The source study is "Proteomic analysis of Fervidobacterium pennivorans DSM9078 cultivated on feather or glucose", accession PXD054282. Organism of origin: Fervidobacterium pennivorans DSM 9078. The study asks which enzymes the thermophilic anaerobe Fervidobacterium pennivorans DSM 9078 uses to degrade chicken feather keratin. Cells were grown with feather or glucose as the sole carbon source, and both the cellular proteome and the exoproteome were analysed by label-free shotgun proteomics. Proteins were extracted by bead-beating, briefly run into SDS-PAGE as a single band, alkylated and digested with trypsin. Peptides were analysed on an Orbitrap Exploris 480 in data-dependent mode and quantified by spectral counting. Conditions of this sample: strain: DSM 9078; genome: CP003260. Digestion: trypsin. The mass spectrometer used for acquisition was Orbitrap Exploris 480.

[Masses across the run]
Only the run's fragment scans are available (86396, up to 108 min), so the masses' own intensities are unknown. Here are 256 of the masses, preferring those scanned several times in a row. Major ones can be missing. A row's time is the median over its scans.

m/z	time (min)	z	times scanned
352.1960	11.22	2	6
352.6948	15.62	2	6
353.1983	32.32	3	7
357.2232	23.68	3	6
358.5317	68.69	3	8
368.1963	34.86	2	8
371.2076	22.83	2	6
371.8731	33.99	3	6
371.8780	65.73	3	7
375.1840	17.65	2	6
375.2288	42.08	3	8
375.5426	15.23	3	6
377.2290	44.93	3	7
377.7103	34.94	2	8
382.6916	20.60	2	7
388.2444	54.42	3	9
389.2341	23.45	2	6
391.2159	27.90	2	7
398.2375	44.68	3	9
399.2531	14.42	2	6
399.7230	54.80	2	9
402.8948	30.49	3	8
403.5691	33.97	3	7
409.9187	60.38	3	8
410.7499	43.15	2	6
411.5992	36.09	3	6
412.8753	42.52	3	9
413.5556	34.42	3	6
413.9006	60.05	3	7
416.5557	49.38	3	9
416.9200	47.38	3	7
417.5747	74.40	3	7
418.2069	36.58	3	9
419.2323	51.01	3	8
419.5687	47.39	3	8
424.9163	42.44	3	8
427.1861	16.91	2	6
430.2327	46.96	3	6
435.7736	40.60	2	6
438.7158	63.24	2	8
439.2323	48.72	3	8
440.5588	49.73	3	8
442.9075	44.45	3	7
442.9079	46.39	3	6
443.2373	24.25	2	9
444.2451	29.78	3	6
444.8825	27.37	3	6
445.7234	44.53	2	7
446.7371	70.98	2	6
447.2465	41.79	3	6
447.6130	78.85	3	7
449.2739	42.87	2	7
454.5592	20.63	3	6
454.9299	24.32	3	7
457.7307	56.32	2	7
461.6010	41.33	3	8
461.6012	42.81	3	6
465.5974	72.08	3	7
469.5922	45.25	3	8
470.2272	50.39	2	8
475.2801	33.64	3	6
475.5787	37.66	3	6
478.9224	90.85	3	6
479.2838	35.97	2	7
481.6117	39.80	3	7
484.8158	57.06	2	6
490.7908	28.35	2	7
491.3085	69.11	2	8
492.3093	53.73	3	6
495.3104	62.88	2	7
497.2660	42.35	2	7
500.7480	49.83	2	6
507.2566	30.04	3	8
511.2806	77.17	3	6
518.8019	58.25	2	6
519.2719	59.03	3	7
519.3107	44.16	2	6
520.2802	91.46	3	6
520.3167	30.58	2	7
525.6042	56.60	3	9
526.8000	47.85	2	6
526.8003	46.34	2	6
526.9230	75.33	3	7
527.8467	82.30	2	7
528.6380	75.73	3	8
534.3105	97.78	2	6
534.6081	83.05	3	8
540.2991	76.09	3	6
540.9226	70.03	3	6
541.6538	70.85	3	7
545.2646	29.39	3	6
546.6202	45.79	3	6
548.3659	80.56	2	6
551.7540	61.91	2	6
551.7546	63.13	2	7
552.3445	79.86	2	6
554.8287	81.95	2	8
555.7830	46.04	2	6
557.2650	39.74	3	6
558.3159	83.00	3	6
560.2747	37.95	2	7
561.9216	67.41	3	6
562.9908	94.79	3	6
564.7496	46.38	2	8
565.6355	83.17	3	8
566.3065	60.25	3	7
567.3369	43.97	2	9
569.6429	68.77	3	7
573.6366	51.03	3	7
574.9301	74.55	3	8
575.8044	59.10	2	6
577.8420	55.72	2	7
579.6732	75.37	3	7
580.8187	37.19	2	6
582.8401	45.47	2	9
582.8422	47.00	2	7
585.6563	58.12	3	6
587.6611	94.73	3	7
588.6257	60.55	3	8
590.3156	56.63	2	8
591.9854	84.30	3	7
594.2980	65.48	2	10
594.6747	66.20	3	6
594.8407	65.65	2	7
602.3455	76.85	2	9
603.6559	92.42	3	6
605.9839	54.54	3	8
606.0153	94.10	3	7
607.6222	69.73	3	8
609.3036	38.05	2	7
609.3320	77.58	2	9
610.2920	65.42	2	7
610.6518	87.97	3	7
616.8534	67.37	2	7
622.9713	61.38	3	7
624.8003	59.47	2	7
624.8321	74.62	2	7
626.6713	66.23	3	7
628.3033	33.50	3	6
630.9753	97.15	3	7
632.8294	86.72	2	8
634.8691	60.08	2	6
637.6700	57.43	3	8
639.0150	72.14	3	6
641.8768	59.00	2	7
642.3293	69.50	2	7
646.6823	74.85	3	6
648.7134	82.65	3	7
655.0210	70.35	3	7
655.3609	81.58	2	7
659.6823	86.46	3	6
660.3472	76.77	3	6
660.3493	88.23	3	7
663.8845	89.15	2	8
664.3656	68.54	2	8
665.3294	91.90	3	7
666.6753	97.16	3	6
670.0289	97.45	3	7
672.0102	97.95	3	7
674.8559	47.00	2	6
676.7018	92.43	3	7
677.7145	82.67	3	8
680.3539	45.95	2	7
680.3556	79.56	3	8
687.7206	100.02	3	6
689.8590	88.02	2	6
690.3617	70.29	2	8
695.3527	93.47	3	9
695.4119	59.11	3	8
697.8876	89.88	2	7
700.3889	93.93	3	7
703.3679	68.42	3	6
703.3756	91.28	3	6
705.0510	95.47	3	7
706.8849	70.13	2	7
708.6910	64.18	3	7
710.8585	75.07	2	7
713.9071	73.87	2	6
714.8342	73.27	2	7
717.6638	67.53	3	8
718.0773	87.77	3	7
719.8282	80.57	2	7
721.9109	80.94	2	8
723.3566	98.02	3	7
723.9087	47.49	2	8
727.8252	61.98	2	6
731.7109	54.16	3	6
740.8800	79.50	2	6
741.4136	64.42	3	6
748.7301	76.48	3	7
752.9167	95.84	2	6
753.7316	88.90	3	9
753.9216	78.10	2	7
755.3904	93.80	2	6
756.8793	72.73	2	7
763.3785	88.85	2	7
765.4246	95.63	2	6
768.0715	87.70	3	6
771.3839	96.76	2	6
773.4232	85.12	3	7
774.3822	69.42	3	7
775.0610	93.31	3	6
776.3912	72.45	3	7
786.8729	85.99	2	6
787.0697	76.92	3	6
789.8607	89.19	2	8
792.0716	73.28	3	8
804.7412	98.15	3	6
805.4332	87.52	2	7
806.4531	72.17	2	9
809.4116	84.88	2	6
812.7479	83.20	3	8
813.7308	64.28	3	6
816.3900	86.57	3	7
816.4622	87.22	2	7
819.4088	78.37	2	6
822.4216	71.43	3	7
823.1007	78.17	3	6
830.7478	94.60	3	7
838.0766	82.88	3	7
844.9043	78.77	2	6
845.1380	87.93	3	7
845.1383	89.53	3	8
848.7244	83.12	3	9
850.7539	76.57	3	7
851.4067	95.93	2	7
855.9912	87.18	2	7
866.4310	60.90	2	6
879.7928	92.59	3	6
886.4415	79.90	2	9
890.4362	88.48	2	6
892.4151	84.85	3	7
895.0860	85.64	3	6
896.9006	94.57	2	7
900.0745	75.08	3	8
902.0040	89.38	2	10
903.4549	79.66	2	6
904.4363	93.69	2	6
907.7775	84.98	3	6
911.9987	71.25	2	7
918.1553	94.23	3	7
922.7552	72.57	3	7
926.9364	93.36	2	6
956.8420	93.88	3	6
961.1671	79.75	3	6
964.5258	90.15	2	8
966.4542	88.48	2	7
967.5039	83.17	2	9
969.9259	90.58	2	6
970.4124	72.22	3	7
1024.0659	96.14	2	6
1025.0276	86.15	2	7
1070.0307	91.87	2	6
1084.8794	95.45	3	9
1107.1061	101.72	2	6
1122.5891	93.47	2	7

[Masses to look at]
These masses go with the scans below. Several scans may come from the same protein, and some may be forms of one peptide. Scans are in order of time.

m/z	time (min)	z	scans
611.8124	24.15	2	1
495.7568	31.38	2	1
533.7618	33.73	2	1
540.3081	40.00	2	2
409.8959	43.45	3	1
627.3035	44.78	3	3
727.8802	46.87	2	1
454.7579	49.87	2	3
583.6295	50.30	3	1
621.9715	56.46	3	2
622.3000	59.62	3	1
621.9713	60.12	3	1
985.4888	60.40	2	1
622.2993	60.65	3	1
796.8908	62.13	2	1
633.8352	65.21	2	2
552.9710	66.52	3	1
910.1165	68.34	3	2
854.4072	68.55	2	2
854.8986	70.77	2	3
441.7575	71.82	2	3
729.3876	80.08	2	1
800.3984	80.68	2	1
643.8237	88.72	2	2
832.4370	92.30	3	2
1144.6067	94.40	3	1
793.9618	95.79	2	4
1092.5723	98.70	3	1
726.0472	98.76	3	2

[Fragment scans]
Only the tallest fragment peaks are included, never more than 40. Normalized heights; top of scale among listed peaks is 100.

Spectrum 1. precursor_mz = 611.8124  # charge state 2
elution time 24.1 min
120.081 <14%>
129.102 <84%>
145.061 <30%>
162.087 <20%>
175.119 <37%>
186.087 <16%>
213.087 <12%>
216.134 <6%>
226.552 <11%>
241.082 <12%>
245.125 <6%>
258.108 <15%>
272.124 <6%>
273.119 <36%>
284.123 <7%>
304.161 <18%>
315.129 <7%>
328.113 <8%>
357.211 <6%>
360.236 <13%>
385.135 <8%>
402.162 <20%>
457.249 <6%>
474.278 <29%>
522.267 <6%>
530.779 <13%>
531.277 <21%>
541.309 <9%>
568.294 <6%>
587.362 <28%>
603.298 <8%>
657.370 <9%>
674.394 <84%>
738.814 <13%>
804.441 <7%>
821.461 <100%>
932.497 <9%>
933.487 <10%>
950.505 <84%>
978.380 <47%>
Plausible peptides:
1. SGQEFSLNGKR (99%)
Fragment annotation: y7 = 821.461; y6 = 674.394; y8 = 950.505; y1 = 175.119; b3 = 273.119; b2 = 145.061; y4 = 474.278; y5 = 587.362; y9-NH3^2 = 531.277; b4 = 402.162; int GQ = 186.087; int QE = 258.108; imm(F) = 120.081; y9-H2O^2 = 530.779; y3 = 360.236; y8-NH3 = 933.487; y6-NH3 = 657.370; y8-H2O = 932.497; parent-NH3^2 = 603.298; b4-NH3 = 385.135; y7-NH3 = 804.441; int GQE = 315.129; y10^2 = 568.294; a3 = 245.125; y4-NH3 = 457.249

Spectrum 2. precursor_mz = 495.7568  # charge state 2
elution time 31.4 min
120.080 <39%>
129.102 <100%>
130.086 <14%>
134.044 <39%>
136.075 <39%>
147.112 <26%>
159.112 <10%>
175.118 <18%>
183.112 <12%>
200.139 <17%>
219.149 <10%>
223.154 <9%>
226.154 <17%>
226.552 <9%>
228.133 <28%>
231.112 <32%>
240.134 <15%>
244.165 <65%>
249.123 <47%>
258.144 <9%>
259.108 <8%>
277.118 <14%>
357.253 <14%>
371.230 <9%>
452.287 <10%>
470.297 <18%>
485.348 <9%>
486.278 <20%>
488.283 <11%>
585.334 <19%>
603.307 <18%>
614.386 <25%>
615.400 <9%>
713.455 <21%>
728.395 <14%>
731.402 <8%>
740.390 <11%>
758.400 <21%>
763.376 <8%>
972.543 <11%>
Plausible peptides:
1. INLKSDSVD (20%)
2. LNLKSDSVD (20%)
Fragment annotation, assuming the first: y1 = 134.044; b2 = 228.133; b7 = 758.400; b4-H2O^2 = 226.154; a2 = 200.139; b7-H2O = 740.390; b4-NH3 = 452.287; y7 = 763.376

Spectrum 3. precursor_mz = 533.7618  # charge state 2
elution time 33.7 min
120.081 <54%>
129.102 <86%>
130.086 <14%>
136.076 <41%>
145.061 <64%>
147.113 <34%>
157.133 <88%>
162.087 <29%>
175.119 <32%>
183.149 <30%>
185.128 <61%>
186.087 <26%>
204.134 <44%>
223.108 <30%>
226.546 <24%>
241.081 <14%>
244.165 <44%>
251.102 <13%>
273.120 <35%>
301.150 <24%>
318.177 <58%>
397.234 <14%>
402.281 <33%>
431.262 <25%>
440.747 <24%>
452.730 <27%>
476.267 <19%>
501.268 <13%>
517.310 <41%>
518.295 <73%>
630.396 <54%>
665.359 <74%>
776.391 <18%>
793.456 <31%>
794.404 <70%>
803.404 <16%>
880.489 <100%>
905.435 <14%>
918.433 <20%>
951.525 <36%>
Compared with scan 1, this peptide measures about 156.10 Da lighter. The peaks in common include scan 1's b2 and b3. Moved by the same mass: that scan's y3 to 204.134 (y2 here), y4 to 318.177 (y3 here), y5 to 431.262 (y4 here), y6 to 518.295 (y5 here), y7 to 665.359 (y6 here).
Plausible peptides:
1. SGQEFSLNGK (99%)
Fragment annotation: y1-H2O = 129.102; y6 = 665.359; y5 = 518.295; y7 = 794.404; b2 = 145.061; y3 = 318.177; imm(F) = 120.081; y2 = 204.134; b3 = 273.120; y1 = 147.113; y8-H2O^2 = 452.730; int GQ = 186.087; y4 = 431.262; y3-NH3 = 301.150; y7-H2O = 776.391; y1-NH3 = 130.086; y8-NH3 = 905.435; y5-NH3 = 501.268

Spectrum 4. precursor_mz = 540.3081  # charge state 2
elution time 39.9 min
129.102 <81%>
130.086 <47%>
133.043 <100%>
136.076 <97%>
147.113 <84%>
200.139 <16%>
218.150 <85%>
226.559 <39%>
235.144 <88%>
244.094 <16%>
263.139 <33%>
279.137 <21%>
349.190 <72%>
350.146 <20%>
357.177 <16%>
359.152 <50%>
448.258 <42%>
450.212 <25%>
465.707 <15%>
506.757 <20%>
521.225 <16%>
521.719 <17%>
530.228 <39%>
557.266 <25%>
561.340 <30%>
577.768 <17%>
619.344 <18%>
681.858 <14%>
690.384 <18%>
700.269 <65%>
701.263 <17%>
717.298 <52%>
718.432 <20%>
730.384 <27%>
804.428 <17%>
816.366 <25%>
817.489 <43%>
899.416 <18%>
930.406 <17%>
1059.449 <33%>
Plausible peptides:
1. YVVVNSTLGK (55%)
Fragment annotation: imm(Y) = 136.076; a2 = 235.144; y1 = 147.113; y1-H2O = 129.102; y1-NH3 = 130.086; y8 = 817.489; b2 = 263.139; y6 = 619.344

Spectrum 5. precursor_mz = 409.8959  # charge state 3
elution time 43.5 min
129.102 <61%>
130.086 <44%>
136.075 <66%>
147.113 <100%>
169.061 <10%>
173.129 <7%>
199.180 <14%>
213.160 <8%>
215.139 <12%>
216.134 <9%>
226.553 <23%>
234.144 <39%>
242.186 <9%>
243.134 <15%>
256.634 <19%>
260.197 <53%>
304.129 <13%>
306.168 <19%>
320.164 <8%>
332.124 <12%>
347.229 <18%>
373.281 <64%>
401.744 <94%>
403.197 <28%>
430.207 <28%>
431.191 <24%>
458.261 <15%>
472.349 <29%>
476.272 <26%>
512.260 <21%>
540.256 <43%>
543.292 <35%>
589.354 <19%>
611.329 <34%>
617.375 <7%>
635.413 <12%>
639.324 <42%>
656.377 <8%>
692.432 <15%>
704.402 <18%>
Plausible peptides:
1. YRGYVIELSK (99%)
Fragment annotation: y1 = 147.113; imm(Y) = 136.075; y1-H2O = 129.102; y1-NH3 = 130.086; b4 = 540.256; b5 = 639.324; y2 = 234.144; a5 = 611.329; y4 = 476.272; a4 = 512.260; y5 = 589.354; y3 = 347.229; y4-H2O = 458.261; y2-H2O = 216.134; b5^2 = 320.164

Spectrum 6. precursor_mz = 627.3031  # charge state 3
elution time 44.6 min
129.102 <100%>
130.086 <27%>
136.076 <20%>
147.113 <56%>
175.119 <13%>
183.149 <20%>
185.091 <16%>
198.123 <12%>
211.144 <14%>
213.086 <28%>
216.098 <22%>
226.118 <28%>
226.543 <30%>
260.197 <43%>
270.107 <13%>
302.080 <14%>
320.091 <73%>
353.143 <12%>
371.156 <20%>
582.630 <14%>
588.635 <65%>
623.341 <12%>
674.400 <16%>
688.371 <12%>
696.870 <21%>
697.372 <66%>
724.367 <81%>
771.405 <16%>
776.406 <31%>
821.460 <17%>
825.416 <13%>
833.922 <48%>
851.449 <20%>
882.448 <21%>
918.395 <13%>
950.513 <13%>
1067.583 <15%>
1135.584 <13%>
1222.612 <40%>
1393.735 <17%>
Compared with scan 1, this peptide measures about 657.28 Da heavier. Recurring here: scan 1's y1, y6, y7 and y8.
Plausible peptides:
1. DGM(+15.99)IPQSGQEFSLNGKR (99%)
Fragment annotation: y13^2 = 724.367; b3 = 320.091; y11 = 1222.612; y7 = 821.460; y6 = 674.400; b3-H2O = 302.080; y8 = 950.513; y1 = 175.119; y10 = 1135.584

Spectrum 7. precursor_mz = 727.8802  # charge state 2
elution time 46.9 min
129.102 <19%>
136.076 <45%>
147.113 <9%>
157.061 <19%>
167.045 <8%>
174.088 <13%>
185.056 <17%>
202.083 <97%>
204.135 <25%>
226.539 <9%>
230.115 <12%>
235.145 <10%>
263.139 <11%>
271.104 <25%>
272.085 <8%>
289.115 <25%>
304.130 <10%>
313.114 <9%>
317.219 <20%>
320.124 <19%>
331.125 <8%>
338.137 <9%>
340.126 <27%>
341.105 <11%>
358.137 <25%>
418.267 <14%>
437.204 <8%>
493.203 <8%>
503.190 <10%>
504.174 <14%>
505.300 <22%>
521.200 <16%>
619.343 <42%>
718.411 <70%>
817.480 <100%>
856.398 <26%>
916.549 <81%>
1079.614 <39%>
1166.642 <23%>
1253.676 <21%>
Plausible peptides:
1. SNSSYVVVNSTLGK (99%)
Fragment annotation: y8 = 817.480; b2 = 202.083; y9 = 916.549; y7 = 718.411; imm(Y) = 136.076; y6 = 619.343; y10 = 1079.614; b4-H2O = 358.137; b3-H2O = 271.104; b3 = 289.115; y2 = 204.135; y11 = 1166.642; y5 = 505.300; y12 = 1253.676; y3 = 317.219; y1-H2O = 129.102; int SSY-H2O = 320.124; b2-NH3 = 185.056; b5-H2O = 521.200; y4 = 418.267; a2 = 174.088; int YV = 263.139; int YV-CO = 235.145; int SSY = 338.137; y1 = 147.113; b3-NH3 = 272.085; int SSYV = 437.204

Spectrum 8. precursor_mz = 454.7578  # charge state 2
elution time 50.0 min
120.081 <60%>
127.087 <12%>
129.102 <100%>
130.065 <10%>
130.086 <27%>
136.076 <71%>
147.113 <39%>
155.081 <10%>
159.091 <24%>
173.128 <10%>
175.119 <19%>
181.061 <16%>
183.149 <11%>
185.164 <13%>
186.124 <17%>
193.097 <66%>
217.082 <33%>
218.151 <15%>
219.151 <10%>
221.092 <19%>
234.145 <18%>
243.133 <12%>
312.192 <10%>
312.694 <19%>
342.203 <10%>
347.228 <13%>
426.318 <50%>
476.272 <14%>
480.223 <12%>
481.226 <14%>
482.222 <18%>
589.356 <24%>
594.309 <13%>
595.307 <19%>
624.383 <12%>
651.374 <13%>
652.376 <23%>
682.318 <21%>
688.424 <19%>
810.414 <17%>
Relative to scan 5, the neutral mass is about 319.16 Da lighter. Shared peaks include scan 5's y1, y2, y3, y4 and y5. Shifted by that mass: scan 5's b4 to 221.092 (b2 here).
Plausible peptides:
1. GYVIELSK (99%)
Fragment annotation: y1-H2O = 129.102; imm(Y) = 136.076; a2 = 193.097; y1 = 147.113; y1-NH3 = 130.086; y5 = 589.356; y6 = 688.424; b2 = 221.092; y2 = 234.145; y4 = 476.272; y3 = 347.228; int VIE = 342.203

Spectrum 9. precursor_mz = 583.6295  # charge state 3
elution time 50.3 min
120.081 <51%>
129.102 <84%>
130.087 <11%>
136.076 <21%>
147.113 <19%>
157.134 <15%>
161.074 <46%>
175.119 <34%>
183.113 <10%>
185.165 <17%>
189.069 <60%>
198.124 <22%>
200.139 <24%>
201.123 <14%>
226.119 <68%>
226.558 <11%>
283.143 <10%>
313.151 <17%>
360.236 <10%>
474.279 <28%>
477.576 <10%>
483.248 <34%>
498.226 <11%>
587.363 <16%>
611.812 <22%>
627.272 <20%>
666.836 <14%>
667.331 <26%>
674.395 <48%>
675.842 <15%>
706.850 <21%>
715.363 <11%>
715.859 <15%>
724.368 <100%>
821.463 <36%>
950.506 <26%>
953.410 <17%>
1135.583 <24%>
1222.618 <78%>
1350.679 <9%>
Compared with scan 1, this peptide measures about 526.26 Da heavier. Shared peaks include scan 1's y1, y3, y4, y5, y6, y7 and y8.
Plausible peptides:
1. GMIPQSGQEFSLNGKR (99%)
Fragment annotation: y13^2 = 724.368; y11 = 1222.618; int PQ = 226.119; b2 = 189.069; imm(F) = 120.081; y6 = 674.395; a2 = 161.074; y7 = 821.463; y1 = 175.119; y13^3 = 483.248; y4 = 474.279; y8 = 950.506; y12-NH3^2 = 667.331; y10 = 1135.583; int PQ-CO = 198.124; y11^2 = 611.812; int PQSGQE = 627.272; int PQS = 313.151; y5 = 587.363; y13-NH3^2 = 715.859; y12^2 = 675.842; int SL = 201.123; y12-H2O^2 = 666.836; y13-H2O^2 = 715.363; int SL-H2O = 183.113; y3 = 360.236; y12 = 1350.679

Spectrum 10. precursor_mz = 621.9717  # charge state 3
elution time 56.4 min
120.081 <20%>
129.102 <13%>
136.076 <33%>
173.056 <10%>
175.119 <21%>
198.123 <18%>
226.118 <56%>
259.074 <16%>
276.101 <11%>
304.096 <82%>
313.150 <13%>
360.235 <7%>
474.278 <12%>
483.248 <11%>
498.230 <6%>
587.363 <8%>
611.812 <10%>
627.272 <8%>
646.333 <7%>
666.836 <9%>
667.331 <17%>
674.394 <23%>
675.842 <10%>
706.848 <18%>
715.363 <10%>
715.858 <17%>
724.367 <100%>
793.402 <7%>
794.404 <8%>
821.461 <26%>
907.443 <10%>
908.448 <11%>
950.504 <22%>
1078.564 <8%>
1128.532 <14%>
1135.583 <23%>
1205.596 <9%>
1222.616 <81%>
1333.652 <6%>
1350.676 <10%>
Relative to scan 6, this peptide measures about 15.99 Da lighter. Recurring here: that scan's y1, y6, y7, y8, y10, y11 and y13^2. Shifted by that mass: that scan's b3 to 304.096.
Plausible peptides:
1. DGMIPQSGQEFSLNGKR (99%)
Fragment annotation: y13^2 = 724.367; b3 = 304.096; y11 = 1222.616; int PQ = 226.118; y7 = 821.461; y10 = 1135.583; y6 = 674.394; y8 = 950.504; y1 = 175.119; imm(F) = 120.081; int PQ-CO = 198.123; y13-NH3^2 = 715.858; y12-NH3^2 = 667.331; int PQS = 313.150; y4 = 474.278; a3 = 276.101; y11^2 = 611.812; b2 = 173.056; y12^2 = 675.842; y13-H2O^2 = 715.363; y12 = 1350.676; y11-NH3 = 1205.596; y12-H2O^2 = 666.836; y9 = 1078.564; int PQSGQE = 627.272; y5 = 587.363; y3 = 360.235; y12-NH3 = 1333.652; int PQSGQ = 498.230

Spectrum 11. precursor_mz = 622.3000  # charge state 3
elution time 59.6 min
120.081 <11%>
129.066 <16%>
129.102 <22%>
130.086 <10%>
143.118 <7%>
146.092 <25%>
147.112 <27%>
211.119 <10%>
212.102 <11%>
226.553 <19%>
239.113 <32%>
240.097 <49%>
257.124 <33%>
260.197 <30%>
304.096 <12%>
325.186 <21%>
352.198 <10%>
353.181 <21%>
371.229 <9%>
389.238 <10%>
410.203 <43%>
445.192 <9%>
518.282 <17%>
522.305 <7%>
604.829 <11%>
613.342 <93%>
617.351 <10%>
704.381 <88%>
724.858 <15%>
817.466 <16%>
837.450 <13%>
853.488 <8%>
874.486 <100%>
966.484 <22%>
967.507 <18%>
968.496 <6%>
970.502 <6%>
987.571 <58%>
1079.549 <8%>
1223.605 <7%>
Plausible peptides:
1. DGMIPQSGQEFSLN(+0.98)GKR (35%)
2. DGMIPQSGQ(+0.98)EFSLNGKR (15%)
Fragment annotation, assuming the first: y13^2 = 724.858; b3 = 304.096; imm(F) = 120.081; y9 = 1079.549; y11 = 1223.605

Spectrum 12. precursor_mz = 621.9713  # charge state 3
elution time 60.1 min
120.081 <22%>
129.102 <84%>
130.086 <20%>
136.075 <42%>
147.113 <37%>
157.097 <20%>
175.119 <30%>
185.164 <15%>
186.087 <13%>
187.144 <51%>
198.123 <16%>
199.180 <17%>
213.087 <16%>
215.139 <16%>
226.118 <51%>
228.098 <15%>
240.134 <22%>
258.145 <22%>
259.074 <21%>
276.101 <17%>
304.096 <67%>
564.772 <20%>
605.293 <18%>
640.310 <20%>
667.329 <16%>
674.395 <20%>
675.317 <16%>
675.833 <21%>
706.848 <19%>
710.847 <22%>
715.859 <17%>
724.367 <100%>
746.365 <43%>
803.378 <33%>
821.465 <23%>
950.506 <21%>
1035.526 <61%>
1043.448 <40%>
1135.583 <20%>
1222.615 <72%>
Same precursor as scan 10, but 4 min later. Shared peaks include that scan's y1, y6, y7, y8, y10, y11, y12^2 and y13^2.
Plausible peptides:
1. DGMIPQSGQEFSLNGKR (99%)
Fragment annotation: y13^2 = 724.367; y11 = 1222.615; b3 = 304.096; b10 = 1043.448; y1 = 175.119; y7 = 821.465; imm(F) = 120.081; y8 = 950.506; y12^2 = 675.833; y6 = 674.395; y10 = 1135.583; y13-NH3^2 = 715.859; a3 = 276.101; y12-NH3^2 = 667.329

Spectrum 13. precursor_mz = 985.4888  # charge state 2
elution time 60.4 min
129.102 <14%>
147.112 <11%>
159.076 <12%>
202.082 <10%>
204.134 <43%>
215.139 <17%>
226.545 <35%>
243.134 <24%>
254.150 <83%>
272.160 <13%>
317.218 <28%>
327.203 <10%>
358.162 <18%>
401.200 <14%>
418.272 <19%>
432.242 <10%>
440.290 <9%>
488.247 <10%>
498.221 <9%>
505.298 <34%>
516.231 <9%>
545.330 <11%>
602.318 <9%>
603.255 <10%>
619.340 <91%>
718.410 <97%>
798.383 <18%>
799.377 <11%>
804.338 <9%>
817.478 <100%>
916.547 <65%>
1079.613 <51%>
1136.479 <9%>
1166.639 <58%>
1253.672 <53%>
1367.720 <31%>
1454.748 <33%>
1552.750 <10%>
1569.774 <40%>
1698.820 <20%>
Relative to scan 7, the neutral mass is about 515.22 Da heavier. Shared peaks include that scan's y5, y6, y7, y8, y9, y10, y11 and y12. Moved by the same mass: scan 7's b3 to 804.338 (b8 here).
Plausible peptides:
1. GTIEDSNSSYVVVNSTLGK (99%)
Fragment annotation: y8 = 817.478; y7 = 718.410; y6 = 619.340; b3-H2O = 254.150; y9 = 916.547; y11 = 1166.639; y12 = 1253.672; y10 = 1079.613; y2 = 204.134; y15 = 1569.774; y5 = 505.298; y14 = 1454.748; y13 = 1367.720; y3 = 317.218; int IE = 243.134; y16 = 1698.820; int IED = 358.162; int TI = 215.139; y1-H2O = 129.102; b4 = 401.200; b3 = 272.160; b2 = 159.076; y1 = 147.112; int SN = 202.082; y15-NH3 = 1552.750; b6 = 603.255; b5-H2O = 498.221; y6-NH3 = 602.318; b8 = 804.338; b5 = 516.231; b11-NH3 = 1136.479

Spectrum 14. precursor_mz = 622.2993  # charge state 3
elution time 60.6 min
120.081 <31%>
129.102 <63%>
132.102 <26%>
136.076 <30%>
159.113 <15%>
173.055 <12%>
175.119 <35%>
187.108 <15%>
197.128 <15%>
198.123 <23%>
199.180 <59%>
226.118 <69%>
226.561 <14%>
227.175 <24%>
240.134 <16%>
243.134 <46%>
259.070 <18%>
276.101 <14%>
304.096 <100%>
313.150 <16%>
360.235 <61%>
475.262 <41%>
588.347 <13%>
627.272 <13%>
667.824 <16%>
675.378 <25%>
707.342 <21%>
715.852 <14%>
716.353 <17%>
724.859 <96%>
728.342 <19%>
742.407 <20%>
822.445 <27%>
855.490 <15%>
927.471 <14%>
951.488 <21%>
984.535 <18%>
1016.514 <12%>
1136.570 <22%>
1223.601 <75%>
Relative to scan 10, the neutral mass is about 0.98 Da heavier. The peaks in common include scan 10's b2, b3, y1 and y3. Moved by the same mass: that scan's y4 to 475.262, y5 to 588.347, y6 to 675.378, y7 to 822.445, y8 to 951.488.
Plausible peptides:
1. DGMIPQSGQEFSLN(+0.98)GKR (99%)
Fragment annotation: b3 = 304.096; y13^2 = 724.859; y11 = 1223.601; int PQ = 226.118; y3 = 360.235; y4 = 475.262; y1 = 175.119; imm(F) = 120.081; y7 = 822.445; y6 = 675.378; int PQ-CO = 198.123; y10 = 1136.570; y8 = 951.488; y13-NH3^2 = 716.353; int PQS = 313.150; y12-NH3^2 = 667.824; a3 = 276.101; y13-H2O^2 = 715.852; y5 = 588.347; int PQSGQE = 627.272; b2 = 173.055

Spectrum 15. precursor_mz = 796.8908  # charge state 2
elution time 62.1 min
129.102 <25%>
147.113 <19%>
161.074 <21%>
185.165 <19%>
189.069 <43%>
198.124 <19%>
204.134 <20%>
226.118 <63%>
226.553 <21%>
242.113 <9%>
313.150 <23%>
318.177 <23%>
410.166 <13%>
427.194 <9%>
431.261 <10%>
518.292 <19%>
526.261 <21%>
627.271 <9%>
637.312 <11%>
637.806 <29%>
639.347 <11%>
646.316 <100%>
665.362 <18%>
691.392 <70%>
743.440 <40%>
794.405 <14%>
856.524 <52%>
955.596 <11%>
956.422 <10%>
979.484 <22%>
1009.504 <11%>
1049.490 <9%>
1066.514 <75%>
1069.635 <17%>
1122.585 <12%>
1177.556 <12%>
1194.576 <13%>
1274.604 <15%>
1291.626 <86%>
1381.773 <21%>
Against scan 9, this peptide measures about 156.10 Da lighter. Shared peaks include that scan's b2. Moved by the same mass: scan 9's y3 to 204.134 (y2 here), y4 to 318.177 (y3 here), y5 to 431.261 (y4 here), y6 to 518.292 (y5 here), y7 to 665.362 (y6 here).
Plausible peptides:
1. GMIPQSGQEFSLNGK (99%)
Fragment annotation: y12^2 = 646.316; y12 = 1291.626; y10 = 1066.514; int PQ = 226.118; b2 = 189.069; y12-NH3^2 = 637.806; y1-H2O = 129.102; y3 = 318.177; int PQS = 313.150; y9 = 979.484; a2 = 161.074; y2 = 204.134; y1 = 147.113; y5 = 518.292; int PQ-CO = 198.124; y6 = 665.362; y12-NH3 = 1274.604; y7 = 794.405; y11 = 1194.576; y11-NH3 = 1177.556; y12-H2O^2 = 637.312; y4 = 431.261; y10-NH3 = 1049.490; int PQSGQE = 627.271

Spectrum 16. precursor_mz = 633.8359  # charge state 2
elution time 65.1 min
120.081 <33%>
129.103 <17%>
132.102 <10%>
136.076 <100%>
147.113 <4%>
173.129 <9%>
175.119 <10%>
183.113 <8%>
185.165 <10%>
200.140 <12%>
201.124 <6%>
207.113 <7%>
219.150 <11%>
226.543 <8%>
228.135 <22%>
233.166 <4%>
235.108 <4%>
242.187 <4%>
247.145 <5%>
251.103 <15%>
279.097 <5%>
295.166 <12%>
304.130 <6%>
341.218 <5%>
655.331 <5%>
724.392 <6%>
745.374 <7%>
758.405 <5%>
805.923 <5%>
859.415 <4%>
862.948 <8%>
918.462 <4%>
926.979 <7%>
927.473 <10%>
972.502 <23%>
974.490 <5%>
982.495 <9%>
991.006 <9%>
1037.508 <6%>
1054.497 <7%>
Plausible peptides:
1. LNLKSDSVDYL (90%)
Fragment annotation: imm(Y) = 136.076; b9 = 972.502; b2 = 228.135; int DY-CO = 251.103; y2 = 295.166; a2 = 200.140; y1 = 132.102; b7 = 758.405; b3 = 341.218; int DY = 279.097; int LK = 242.187

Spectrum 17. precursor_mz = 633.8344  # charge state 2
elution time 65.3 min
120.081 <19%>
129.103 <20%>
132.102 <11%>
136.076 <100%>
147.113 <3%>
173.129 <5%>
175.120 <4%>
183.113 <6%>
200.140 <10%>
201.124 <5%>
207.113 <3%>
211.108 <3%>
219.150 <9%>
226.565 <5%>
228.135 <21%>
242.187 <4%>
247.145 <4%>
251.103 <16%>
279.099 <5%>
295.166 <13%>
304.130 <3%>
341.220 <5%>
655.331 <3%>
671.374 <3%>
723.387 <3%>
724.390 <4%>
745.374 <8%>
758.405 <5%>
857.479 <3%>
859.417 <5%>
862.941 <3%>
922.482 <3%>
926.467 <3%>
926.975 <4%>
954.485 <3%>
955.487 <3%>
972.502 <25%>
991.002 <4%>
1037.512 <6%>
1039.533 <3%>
The same precursor as scan 16 and at about the same time. The peaks in common include scan 16's b2, b3, b7, b9, y1 and y2.
Plausible peptides:
1. LNLKSDSVDYL (99%)
Fragment annotation: imm(Y) = 136.076; b9 = 972.502; b2 = 228.135; int DY-CO = 251.103; y2 = 295.166; y1 = 132.102; a2 = 200.140; b7 = 758.405; int DY = 279.099; b3 = 341.220; int LK = 242.187; b2-NH3 = 211.108; b6 = 671.374; b9-H2O iso1 = 955.487; b9-H2O = 954.485; b8 = 857.479; y9 = 1039.533

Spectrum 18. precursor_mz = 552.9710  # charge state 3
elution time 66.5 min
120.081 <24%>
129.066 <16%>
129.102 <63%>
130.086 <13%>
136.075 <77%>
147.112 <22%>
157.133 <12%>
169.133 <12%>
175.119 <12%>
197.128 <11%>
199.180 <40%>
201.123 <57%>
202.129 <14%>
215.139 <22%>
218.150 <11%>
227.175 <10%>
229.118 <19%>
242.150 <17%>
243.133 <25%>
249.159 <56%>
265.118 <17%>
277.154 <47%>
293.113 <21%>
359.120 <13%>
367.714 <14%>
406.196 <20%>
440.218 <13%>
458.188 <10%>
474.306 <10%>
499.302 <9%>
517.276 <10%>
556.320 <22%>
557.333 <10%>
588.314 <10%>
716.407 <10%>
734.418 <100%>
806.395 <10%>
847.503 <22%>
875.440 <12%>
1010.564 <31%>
Plausible peptides:
1. GALEYIYIPYKQAK (99%)
Fragment annotation: y6 = 734.418; imm(Y) = 136.075; y1-H2O = 129.102; y2-NH3 = 201.123; int YI-CO = 249.159; int YI = 277.154; y8 = 1010.564; int LE = 243.133; y7 = 847.503; int LE-CO = 215.139; y1 = 147.112; int EY = 293.113; int LEY = 406.196; b3 = 242.150; int EY-CO = 265.118; b2 = 129.066; y6^2 = 367.714; y2-NH3 iso1 = 202.129; int YIY = 440.218; y1-NH3 = 130.086; y2 = 218.150; int PYKQA = 588.314; int PYKQ = 517.276; y4 = 474.306

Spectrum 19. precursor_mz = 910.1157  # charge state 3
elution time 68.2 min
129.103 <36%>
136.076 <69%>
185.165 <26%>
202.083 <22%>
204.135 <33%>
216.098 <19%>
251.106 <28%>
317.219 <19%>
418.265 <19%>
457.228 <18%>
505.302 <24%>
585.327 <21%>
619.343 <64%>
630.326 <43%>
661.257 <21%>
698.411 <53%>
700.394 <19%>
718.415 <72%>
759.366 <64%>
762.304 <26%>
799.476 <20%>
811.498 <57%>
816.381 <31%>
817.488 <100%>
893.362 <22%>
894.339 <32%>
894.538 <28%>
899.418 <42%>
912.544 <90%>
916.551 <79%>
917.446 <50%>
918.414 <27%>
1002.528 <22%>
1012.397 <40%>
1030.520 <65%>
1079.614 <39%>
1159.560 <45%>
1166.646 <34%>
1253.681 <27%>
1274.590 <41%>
Relative to scan 13, the neutral mass is about 758.36 Da heavier. The peaks in common include that scan's y5, y6, y7, y8, y9, y10, y11 and y12. Moved by the same mass: that scan's b2 to 917.446 (b9 here), b3 to 1030.520 (b10 here), b4 to 1159.560 (b11 here), b5 to 1274.590 (b12 here).
Plausible peptides:
1. RDGSTLEGTIEDSNSSYVVVNSTLGK (99%)
Fragment annotation: y8 = 817.488; y9 = 916.551; y7 = 718.415; imm(Y) = 136.076; b10 = 1030.520; y6 = 619.343; b7 = 759.366; b9 = 917.446; b11 = 1159.560; b6 = 630.326; b9-H2O = 899.418; b12 = 1274.590; y10 = 1079.614; y1-H2O = 129.103; y11 = 1166.646; y2 = 204.135; b8 = 816.381; y12 = 1253.681; y5 = 505.302; int SN = 202.083; a10 = 1002.528; y8-H2O = 799.476; y3 = 317.219; y7-H2O = 700.394; y4 = 418.265

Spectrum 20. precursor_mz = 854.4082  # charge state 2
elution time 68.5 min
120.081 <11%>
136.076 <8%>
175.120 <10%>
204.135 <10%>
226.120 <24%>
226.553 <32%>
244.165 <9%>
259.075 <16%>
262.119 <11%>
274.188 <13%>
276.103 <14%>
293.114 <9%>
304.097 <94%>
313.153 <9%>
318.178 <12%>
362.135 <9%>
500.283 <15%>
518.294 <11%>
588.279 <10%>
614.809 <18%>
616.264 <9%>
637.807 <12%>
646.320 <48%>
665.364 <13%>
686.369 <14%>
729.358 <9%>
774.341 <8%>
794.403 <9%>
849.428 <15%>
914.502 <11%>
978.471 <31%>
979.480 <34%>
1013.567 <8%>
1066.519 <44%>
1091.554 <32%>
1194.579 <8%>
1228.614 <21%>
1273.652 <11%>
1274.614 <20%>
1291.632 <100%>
Against scan 15, the neutral mass is about 115.03 Da heavier. Recurring here: scan 15's y5, y6, y7, y9, y10, y11, y12 and y12^2. Shifted by that mass: that scan's b2 to 304.097 (b3 here).
Plausible peptides:
1. DGMIPQSGQEFSLNGK (90%)
Fragment annotation: y12 = 1291.632; b3 = 304.097; y12^2 = 646.320; y10 = 1066.519; y9 = 979.480; int PQ = 226.120; y12-NH3 = 1274.614; y5-H2O = 500.283; a3 = 276.103; y6 = 665.364; y3 = 318.178; y12-NH3^2 = 637.807; y5 = 518.294; imm(F) = 120.081; y2 = 204.135; y7 = 794.403; int PQS = 313.153; y11 = 1194.579

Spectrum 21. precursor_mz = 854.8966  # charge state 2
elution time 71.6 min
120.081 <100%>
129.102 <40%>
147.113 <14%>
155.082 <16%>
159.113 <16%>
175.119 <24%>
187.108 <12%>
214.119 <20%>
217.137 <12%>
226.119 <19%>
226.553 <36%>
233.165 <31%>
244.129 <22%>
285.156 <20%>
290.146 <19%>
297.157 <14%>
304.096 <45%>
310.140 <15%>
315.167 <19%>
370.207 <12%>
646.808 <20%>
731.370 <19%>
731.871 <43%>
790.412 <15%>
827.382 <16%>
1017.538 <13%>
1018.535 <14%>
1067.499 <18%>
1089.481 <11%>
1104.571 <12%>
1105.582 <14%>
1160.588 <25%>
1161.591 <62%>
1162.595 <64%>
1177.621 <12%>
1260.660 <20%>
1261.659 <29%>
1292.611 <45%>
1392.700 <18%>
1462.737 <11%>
Plausible peptides:
1. DGMIPQSGQEFSLN(+0.98)GK (40%)
2. DGMIPQSGQ(+0.98)EFSLNGK (20%)
Fragment annotation, assuming the first: imm(F) = 120.081; b3 = 304.096; y12 = 1292.611; y1-H2O = 129.102; y12^2 = 646.808; y10 = 1067.499; y1 = 147.113; y2-NH3 = 187.108

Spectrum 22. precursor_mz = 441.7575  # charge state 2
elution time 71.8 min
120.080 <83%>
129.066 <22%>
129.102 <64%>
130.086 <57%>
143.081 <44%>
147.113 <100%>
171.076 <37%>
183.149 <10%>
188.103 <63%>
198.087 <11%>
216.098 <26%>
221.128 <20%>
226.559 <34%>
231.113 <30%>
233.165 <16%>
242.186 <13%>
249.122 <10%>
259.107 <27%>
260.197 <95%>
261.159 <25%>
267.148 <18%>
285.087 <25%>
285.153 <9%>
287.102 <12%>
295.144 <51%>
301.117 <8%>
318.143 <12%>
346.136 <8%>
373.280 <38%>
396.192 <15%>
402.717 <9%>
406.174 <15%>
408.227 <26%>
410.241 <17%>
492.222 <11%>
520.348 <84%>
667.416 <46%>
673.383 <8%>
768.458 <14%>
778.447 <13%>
Plausible peptides:
1. NTFFILK (99%)
Fragment annotation: y1 = 147.113; y2 = 260.197; y4 = 520.348; imm(F) = 120.080; y1-H2O = 129.102; a2 = 188.103; y1-NH3 = 130.086; int FF = 295.144; y5 = 667.416; y3 = 373.280; int TF-H2O = 231.113; b2 = 216.098; int FFI = 408.227; int FI = 261.159; int TF-CO = 221.128; int FF-CO = 267.148; int FI-CO = 233.165; int TFF = 396.192; y6 = 768.458; y2-H2O = 242.186; b2-H2O = 198.087; b4-H2O = 492.222; int TF = 249.122; b3-NH3 = 346.136

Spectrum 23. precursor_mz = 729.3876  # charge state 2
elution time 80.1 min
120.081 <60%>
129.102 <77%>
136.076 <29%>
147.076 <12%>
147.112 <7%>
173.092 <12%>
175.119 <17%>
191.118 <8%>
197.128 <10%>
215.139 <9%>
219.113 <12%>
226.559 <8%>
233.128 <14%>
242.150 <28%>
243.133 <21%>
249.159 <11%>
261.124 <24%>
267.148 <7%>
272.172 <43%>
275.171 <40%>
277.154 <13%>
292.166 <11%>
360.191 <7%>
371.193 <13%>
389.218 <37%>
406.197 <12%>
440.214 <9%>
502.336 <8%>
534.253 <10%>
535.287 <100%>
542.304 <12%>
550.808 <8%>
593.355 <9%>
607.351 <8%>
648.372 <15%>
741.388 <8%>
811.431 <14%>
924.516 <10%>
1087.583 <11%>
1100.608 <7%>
Compared with scan 18, this peptide measures about 199.13 Da lighter. Recurring here: scan 18's b3. Shifted by that mass: that scan's y4 to 275.171 (y2 here), y6 to 535.287 (y4 here), y7 to 648.372 (y5 here), y8 to 811.431 (y6 here).
Plausible peptides:
1. GALEYIYIPYKQ (99%)
Fragment annotation: y4 = 535.287; y2 = 275.171; int PYK = 389.218; imm(Y) = 136.076; b3 = 242.150; y5 = 648.372; y6 = 811.431; b4 = 371.193; int LEY = 406.197; y1 = 147.076; y8 = 1087.583; b5 = 534.253; y7 = 924.516; int YIY = 440.214

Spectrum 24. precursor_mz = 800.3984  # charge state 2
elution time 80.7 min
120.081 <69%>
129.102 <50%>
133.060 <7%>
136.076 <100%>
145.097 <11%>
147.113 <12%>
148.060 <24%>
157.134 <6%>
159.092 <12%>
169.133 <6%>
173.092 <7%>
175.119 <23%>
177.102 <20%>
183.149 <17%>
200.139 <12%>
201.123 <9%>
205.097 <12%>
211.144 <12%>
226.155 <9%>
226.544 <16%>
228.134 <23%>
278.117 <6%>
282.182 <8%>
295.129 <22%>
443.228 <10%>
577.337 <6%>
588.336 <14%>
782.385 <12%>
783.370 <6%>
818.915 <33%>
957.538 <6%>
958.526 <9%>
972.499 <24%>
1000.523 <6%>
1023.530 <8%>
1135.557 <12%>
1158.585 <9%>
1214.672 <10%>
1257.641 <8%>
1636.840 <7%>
Plausible peptides:
1. LNLKSDSVDYLGFE (85%)
Fragment annotation: imm(Y) = 136.076; imm(F) = 120.081; b9 = 972.499; y1 = 148.060; b2 = 228.134; y2 = 295.129; int GF-CO = 177.102; int GF = 205.097; a2 = 200.139; b10 = 1135.557

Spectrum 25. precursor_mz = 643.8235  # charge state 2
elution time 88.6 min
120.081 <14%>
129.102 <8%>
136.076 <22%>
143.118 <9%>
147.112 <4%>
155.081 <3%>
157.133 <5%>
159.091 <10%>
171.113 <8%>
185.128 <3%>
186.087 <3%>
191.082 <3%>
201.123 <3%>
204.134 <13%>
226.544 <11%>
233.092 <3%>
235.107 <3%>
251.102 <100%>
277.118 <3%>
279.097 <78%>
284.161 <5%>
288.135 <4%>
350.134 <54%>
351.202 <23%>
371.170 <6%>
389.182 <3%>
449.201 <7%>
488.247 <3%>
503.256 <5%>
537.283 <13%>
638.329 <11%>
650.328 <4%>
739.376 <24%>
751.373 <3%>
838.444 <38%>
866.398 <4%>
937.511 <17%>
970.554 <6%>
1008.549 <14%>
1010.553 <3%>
Plausible peptides:
1. DYAVVTTWFGK (99%)
Fragment annotation: a2 = 251.102; b2 = 279.097; b3 = 350.134; y7 = 838.444; y6 = 739.376; y3 = 351.202; imm(Y) = 136.076; y8 = 937.511; y9 = 1008.549; imm(F) = 120.081; y2 = 204.134; y4 = 537.283; y5 = 638.329; imm(W) = 159.091; int AV-CO = 143.118; y1-H2O = 129.102; int AV = 171.113; b4 = 449.201; int TTW-H2O = 371.170; y1 = 147.112; int TW = 288.135; int TTW = 389.182; int VTTW = 488.247; int VT = 201.123; int YA = 235.107

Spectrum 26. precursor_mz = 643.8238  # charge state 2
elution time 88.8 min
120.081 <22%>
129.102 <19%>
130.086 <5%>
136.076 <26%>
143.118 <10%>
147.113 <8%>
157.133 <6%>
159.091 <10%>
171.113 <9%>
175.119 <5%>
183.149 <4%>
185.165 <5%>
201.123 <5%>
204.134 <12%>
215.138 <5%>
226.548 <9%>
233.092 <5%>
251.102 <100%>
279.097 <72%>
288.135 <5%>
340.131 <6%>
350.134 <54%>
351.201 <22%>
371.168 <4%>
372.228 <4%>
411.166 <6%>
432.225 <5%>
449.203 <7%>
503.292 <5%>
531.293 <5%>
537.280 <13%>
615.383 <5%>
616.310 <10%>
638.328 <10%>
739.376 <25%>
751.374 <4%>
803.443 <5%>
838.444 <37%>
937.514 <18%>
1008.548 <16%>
The same precursor as scan 25 and at about the same time. Recurring here: scan 25's y2, y3, y4, y5, y6, y7, y8 and y9.
Plausible peptides:
1. DYAVVTTWFGK (99%)
Fragment annotation: a2 = 251.102; b2 = 279.097; b3 = 350.134; y7 = 838.444; imm(Y) = 136.076; y6 = 739.376; imm(F) = 120.081; y3 = 351.201; y1-H2O = 129.102; y8 = 937.514; y9 = 1008.548; y4 = 537.280; y2 = 204.134; y5 = 638.328; int AV-CO = 143.118; imm(W) = 159.091; int AV = 171.113; y1 = 147.113; b4 = 449.203; y1-NH3 = 130.086; int TW = 288.135; int VT = 201.123

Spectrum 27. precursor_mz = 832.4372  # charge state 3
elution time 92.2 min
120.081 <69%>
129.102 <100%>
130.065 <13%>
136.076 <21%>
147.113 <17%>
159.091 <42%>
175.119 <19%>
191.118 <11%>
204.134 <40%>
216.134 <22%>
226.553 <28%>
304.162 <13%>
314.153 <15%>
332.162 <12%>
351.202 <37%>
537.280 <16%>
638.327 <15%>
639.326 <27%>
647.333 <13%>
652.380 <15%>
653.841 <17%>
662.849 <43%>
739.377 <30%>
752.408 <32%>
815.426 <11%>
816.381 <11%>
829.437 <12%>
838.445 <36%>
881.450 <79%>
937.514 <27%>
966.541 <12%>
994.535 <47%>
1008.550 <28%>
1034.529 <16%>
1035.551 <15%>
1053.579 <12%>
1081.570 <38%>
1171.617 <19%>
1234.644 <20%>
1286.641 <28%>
Relative to scan 26, the neutral mass is about 1208.66 Da heavier. The peaks in common include that scan's y2, y3, y4, y5, y6, y7, y8 and y9.
Plausible peptides:
1. YRGYVIELSKDYAVVTTWFGK (99%)
Fragment annotation: y1-H2O = 129.102; b7 = 881.450; imm(F) = 120.081; b8 = 994.535; b11^2 = 662.849; imm(W) = 159.091; y2 = 204.134; b9 = 1081.570; y3 = 351.202; y7 = 838.445; b6 = 752.408; y6 = 739.377; y9 = 1008.550; y11 = 1286.641; b5 = 639.326; y8 = 937.514; int SK = 216.134; imm(Y) = 136.076; y10 = 1171.617; y1 = 147.113; b11-H2O^2 = 653.841; y4 = 537.280; y5 = 638.327; a9 = 1053.579; a8 = 966.541; b14^2 = 829.437

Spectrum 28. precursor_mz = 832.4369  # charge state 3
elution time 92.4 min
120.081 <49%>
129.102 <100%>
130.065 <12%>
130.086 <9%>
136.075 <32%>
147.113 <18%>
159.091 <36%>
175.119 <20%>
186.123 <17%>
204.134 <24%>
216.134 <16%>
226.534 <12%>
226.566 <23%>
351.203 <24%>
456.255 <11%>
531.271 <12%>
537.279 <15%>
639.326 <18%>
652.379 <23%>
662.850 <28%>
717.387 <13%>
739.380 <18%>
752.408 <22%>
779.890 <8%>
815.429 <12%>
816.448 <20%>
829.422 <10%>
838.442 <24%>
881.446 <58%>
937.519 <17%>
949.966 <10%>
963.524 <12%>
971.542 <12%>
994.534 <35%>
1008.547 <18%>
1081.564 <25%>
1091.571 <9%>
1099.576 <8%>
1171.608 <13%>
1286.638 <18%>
Same precursor as scan 27 and at about the same time. Shared peaks include scan 27's y3, y4, y6, y7, y8, y9, y10 and y11.
Plausible peptides:
1. YRGYVIELSKDYAVVTTWFGK (99%)
Fragment annotation: y1-H2O = 129.102; b7 = 881.446; imm(F) = 120.081; imm(W) = 159.091; b8 = 994.534; imm(Y) = 136.075; b11^2 = 662.850; b9 = 1081.564; y2 = 204.134; y3 = 351.203; y7 = 838.442; b6 = 752.408; y6 = 739.380; y1 = 147.113; y9 = 1008.547; b5 = 639.326; y11 = 1286.638; y8 = 937.519; y2-H2O = 186.123; int SK = 216.134; y4 = 537.279; y10 = 1171.608; b14^2 = 829.422; y1-NH3 = 130.086; b13^2 = 779.890

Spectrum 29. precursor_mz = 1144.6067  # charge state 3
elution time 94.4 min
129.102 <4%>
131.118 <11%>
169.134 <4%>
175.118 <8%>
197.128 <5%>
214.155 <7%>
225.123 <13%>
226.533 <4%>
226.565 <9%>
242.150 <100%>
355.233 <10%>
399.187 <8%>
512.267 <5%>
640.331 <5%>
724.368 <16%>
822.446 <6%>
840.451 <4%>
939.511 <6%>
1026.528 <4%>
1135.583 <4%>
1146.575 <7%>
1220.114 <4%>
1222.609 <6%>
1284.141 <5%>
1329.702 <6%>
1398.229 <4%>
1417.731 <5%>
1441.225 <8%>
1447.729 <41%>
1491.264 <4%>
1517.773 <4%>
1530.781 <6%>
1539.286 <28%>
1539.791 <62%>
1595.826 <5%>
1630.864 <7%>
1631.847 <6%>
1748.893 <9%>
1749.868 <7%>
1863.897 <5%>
Compared with scan 10, the neutral mass is about 1567.90 Da heavier. The peaks in common include scan 10's y1, y10, y11 and y13^2.
Plausible peptides:
1. IQIPVSDIQSIVFKDGMIPQSGQEFSLNGKR (90%)
Fragment annotation: b2 = 242.150; y28^2 iso1 = 1539.791; y13 = 1447.729; y28^2 = 1539.286; y13^2 = 724.368; b2-NH3 = 225.123; b3 = 355.233; int PVSD = 399.187; y1 = 175.118; y26^2 = 1441.225; a2 = 214.155; y11 = 1222.609; y28-NH3^2 = 1530.781; int PVSDI = 512.267; int PVSDIQ = 640.331; y29^2 = 1595.826; int PV = 197.128; y17 = 1863.897; y10 = 1135.583; int PV-CO = 169.134; y28^3 = 1026.528

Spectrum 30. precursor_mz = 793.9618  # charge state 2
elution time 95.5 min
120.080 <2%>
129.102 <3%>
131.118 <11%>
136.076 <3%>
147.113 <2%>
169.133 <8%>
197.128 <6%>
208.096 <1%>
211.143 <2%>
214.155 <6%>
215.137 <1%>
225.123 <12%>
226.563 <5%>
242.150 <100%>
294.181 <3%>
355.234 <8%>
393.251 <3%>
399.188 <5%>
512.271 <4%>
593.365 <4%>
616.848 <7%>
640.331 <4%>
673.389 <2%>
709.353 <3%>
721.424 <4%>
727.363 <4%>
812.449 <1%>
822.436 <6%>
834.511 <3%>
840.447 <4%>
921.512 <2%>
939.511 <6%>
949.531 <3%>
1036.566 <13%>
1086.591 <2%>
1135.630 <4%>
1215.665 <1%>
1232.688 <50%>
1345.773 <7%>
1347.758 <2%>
Relative to scan 29, this peptide measures about 1844.89 Da lighter. The peaks in common include that scan's b2 and b3. Shifted by that mass, divided by the ion's charge: scan 29's y28^2 to 616.848 (y11^2 here), y29^2 to 673.389 (y12^2 here).
Plausible peptides:
1. IQIPVSDIQSIVFK (99%)
Fragment annotation: b2 = 242.150; y11 = 1232.688; y9 = 1036.566; b2-NH3 = 225.123; int PV-CO = 169.133; b3 = 355.234; y11^2 = 616.848; y12 = 1345.773; int PV = 197.128; a2 = 214.155; int PVSD = 399.188; int PVSDIQ = 640.331; int PVSDI = 512.271; y5 = 593.365; y10 = 1135.630; y6 = 721.424; y2 = 294.181; y7 = 834.511; y1-H2O = 129.102; y8 = 949.531; y3 = 393.251; y1 = 147.113; imm(F) = 120.080; y12^2 = 673.389; int IP = 211.143; y11-NH3 = 1215.665

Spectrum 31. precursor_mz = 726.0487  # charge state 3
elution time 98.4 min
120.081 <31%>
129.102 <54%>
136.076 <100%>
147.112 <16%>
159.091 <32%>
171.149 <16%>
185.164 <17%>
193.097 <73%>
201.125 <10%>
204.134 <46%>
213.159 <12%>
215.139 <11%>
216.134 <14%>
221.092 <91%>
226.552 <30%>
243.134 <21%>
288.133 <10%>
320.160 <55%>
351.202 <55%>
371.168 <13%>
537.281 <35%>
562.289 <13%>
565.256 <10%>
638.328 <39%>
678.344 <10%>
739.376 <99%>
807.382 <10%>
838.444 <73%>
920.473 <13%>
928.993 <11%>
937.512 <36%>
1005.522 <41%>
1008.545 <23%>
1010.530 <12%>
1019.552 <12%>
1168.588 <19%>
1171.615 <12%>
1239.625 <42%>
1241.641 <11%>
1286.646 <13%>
Relative to scan 28, the neutral mass is about 319.16 Da lighter. Shared peaks include scan 28's y3, y4, y6, y7, y8, y9, y10 and y11. Shifted by that mass: scan 28's b5 to 320.160 (b3 here), b7 to 562.289 (b5 here).
Plausible peptides:
1. GYVIELSKDYAVVTTWFGK (99%)
Fragment annotation: imm(Y) = 136.076; y6 = 739.376; b2 = 221.092; a2 = 193.097; y7 = 838.444; y3 = 351.202; b3 = 320.160; y1-H2O = 129.102; y2 = 204.134; b11 = 1239.625; b9 = 1005.522; y5 = 638.328; y8 = 937.512; y4 = 537.281; imm(W) = 159.091; imm(F) = 120.081; y9 = 1008.545; int IE = 243.134; b10 = 1168.588; int VI-CO = 185.164; y1 = 147.112; int SK = 216.134; y11 = 1286.646; b5 = 562.289; int VI = 213.159; y10 = 1171.615; int IE-CO = 215.139; y16^2 = 928.993; int TW = 288.133; int LS = 201.125

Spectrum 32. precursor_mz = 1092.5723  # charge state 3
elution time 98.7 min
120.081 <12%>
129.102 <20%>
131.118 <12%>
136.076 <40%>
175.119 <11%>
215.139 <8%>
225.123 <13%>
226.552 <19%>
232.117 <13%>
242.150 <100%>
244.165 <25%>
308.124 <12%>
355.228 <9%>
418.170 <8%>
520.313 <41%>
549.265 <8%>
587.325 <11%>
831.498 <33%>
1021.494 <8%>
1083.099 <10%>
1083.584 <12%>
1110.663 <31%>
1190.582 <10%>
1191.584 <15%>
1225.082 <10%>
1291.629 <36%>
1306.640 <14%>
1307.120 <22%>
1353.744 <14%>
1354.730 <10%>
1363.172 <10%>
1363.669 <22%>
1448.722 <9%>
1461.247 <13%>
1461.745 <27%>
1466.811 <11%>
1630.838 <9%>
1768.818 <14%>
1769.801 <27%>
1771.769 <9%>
Against scan 29, this peptide measures about 156.10 Da lighter. The peaks in common include that scan's b2 and b3. Moved by the same mass, divided by the ion's charge: that scan's y13 to 1291.629 (y12 here), y26^2 to 1363.172 (y25^2 here), y28^2 to 1461.247 (y27^2 here).
Plausible peptides:
1. IQIPVSDIQSIVFKDGMIPQSGQEFSLNGK (60%)
Fragment annotation: b2 = 242.150; y12 = 1291.629; y27^2 iso1 = 1461.745; y25^2 iso1 = 1363.669; y1-H2O = 129.102; y27^2 = 1461.247; b2-NH3 = 225.123; imm(F) = 120.081; y25^2 = 1363.172; b3 = 355.228

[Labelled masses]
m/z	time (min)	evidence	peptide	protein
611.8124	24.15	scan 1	SGQEFSLNGKR	PDZ domain-containing protein (H9UAI4)
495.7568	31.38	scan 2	INLKSDSVD (only a guess)	PDZ domain-containing protein (H9UAI4), if the peptide is right
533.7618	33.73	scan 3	SGQEFSLNGK	PDZ domain-containing protein (H9UAI4)
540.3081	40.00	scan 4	YVVVNSTLGK (uncertain)	PDZ domain-containing protein (H9UAI4), if the peptide is right
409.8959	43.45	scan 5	YRGYVIELSK	PDZ domain-containing protein (H9UAI4)
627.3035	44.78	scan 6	DGM(+15.99)IPQSGQEFSLNGKR	PDZ domain-containing protein (H9UAI4)
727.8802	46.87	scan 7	SNSSYVVVNSTLGK	PDZ domain-containing protein (H9UAI4)
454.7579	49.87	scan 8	GYVIELSK	PDZ domain-containing protein (H9UAI4)
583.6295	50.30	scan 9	GMIPQSGQEFSLNGKR	PDZ domain-containing protein (H9UAI4)
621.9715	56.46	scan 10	DGMIPQSGQEFSLNGKR	PDZ domain-containing protein (H9UAI4)
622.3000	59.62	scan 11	DGMIPQSGQEFSLN(+0.98)GKR (only a guess)	PDZ domain-containing protein (H9UAI4), if the peptide is right
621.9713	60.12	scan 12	DGMIPQSGQEFSLNGKR	PDZ domain-containing protein (H9UAI4)
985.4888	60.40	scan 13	GTIEDSNSSYVVVNSTLGK	PDZ domain-containing protein (H9UAI4)
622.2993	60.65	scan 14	DGMIPQSGQEFSLN(+0.98)GKR	PDZ domain-containing protein (H9UAI4)
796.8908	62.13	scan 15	GMIPQSGQEFSLNGK	PDZ domain-containing protein (H9UAI4)
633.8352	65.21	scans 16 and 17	LNLKSDSVDYL	PDZ domain-containing protein (H9UAI4)
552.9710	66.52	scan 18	GALEYIYIPYKQAK	PDZ domain-containing protein (H9UAI4)
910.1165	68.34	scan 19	RDGSTLEGTIEDSNSSYVVVNSTLGK	PDZ domain-containing protein (H9UAI4)
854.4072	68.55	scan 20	DGMIPQSGQEFSLNGK	PDZ domain-containing protein (H9UAI4)
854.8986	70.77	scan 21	DGMIPQSGQEFSLN(+0.98)GK (only a guess)	PDZ domain-containing protein (H9UAI4), if the peptide is right
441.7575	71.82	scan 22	NTFFILK	PDZ domain-containing protein (H9UAI4)
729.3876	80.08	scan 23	GALEYIYIPYKQ	PDZ domain-containing protein (H9UAI4)
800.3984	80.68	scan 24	LNLKSDSVDYLGFE	PDZ domain-containing protein (H9UAI4)
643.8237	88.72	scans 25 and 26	DYAVVTTWFGK	PDZ domain-containing protein (H9UAI4)
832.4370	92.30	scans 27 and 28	YRGYVIELSKDYAVVTTWFGK	PDZ domain-containing protein (H9UAI4)
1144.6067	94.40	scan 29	IQIPVSDIQSIVFKDGMIPQSGQEFSLNGKR	PDZ domain-containing protein (H9UAI4)
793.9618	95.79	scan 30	IQIPVSDIQSIVFK	PDZ domain-containing protein (H9UAI4)
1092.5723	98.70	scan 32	IQIPVSDIQSIVFKDGMIPQSGQEFSLNGK (uncertain)	PDZ domain-containing protein (H9UAI4), if the peptide is right
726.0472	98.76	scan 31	GYVIELSKDYAVVTTWFGK	PDZ domain-containing protein (H9UAI4)

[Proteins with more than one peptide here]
- Scans 1, 3, 5, 6, 7, 8, 9, 10, 12, 13, 14, 15, 16, 17, 18, 19, 20, 22, 23, 24, 25, 26, 27, 28, 29, 30 and 31: 21 peptides of PDZ domain-containing protein (Ferpe_0387, H9UAI4). These scans cover residues 30-107, 110-123 and 176-196 of its 643 residues. Scans 2, 4, 11, 21 and 32 may belong here too.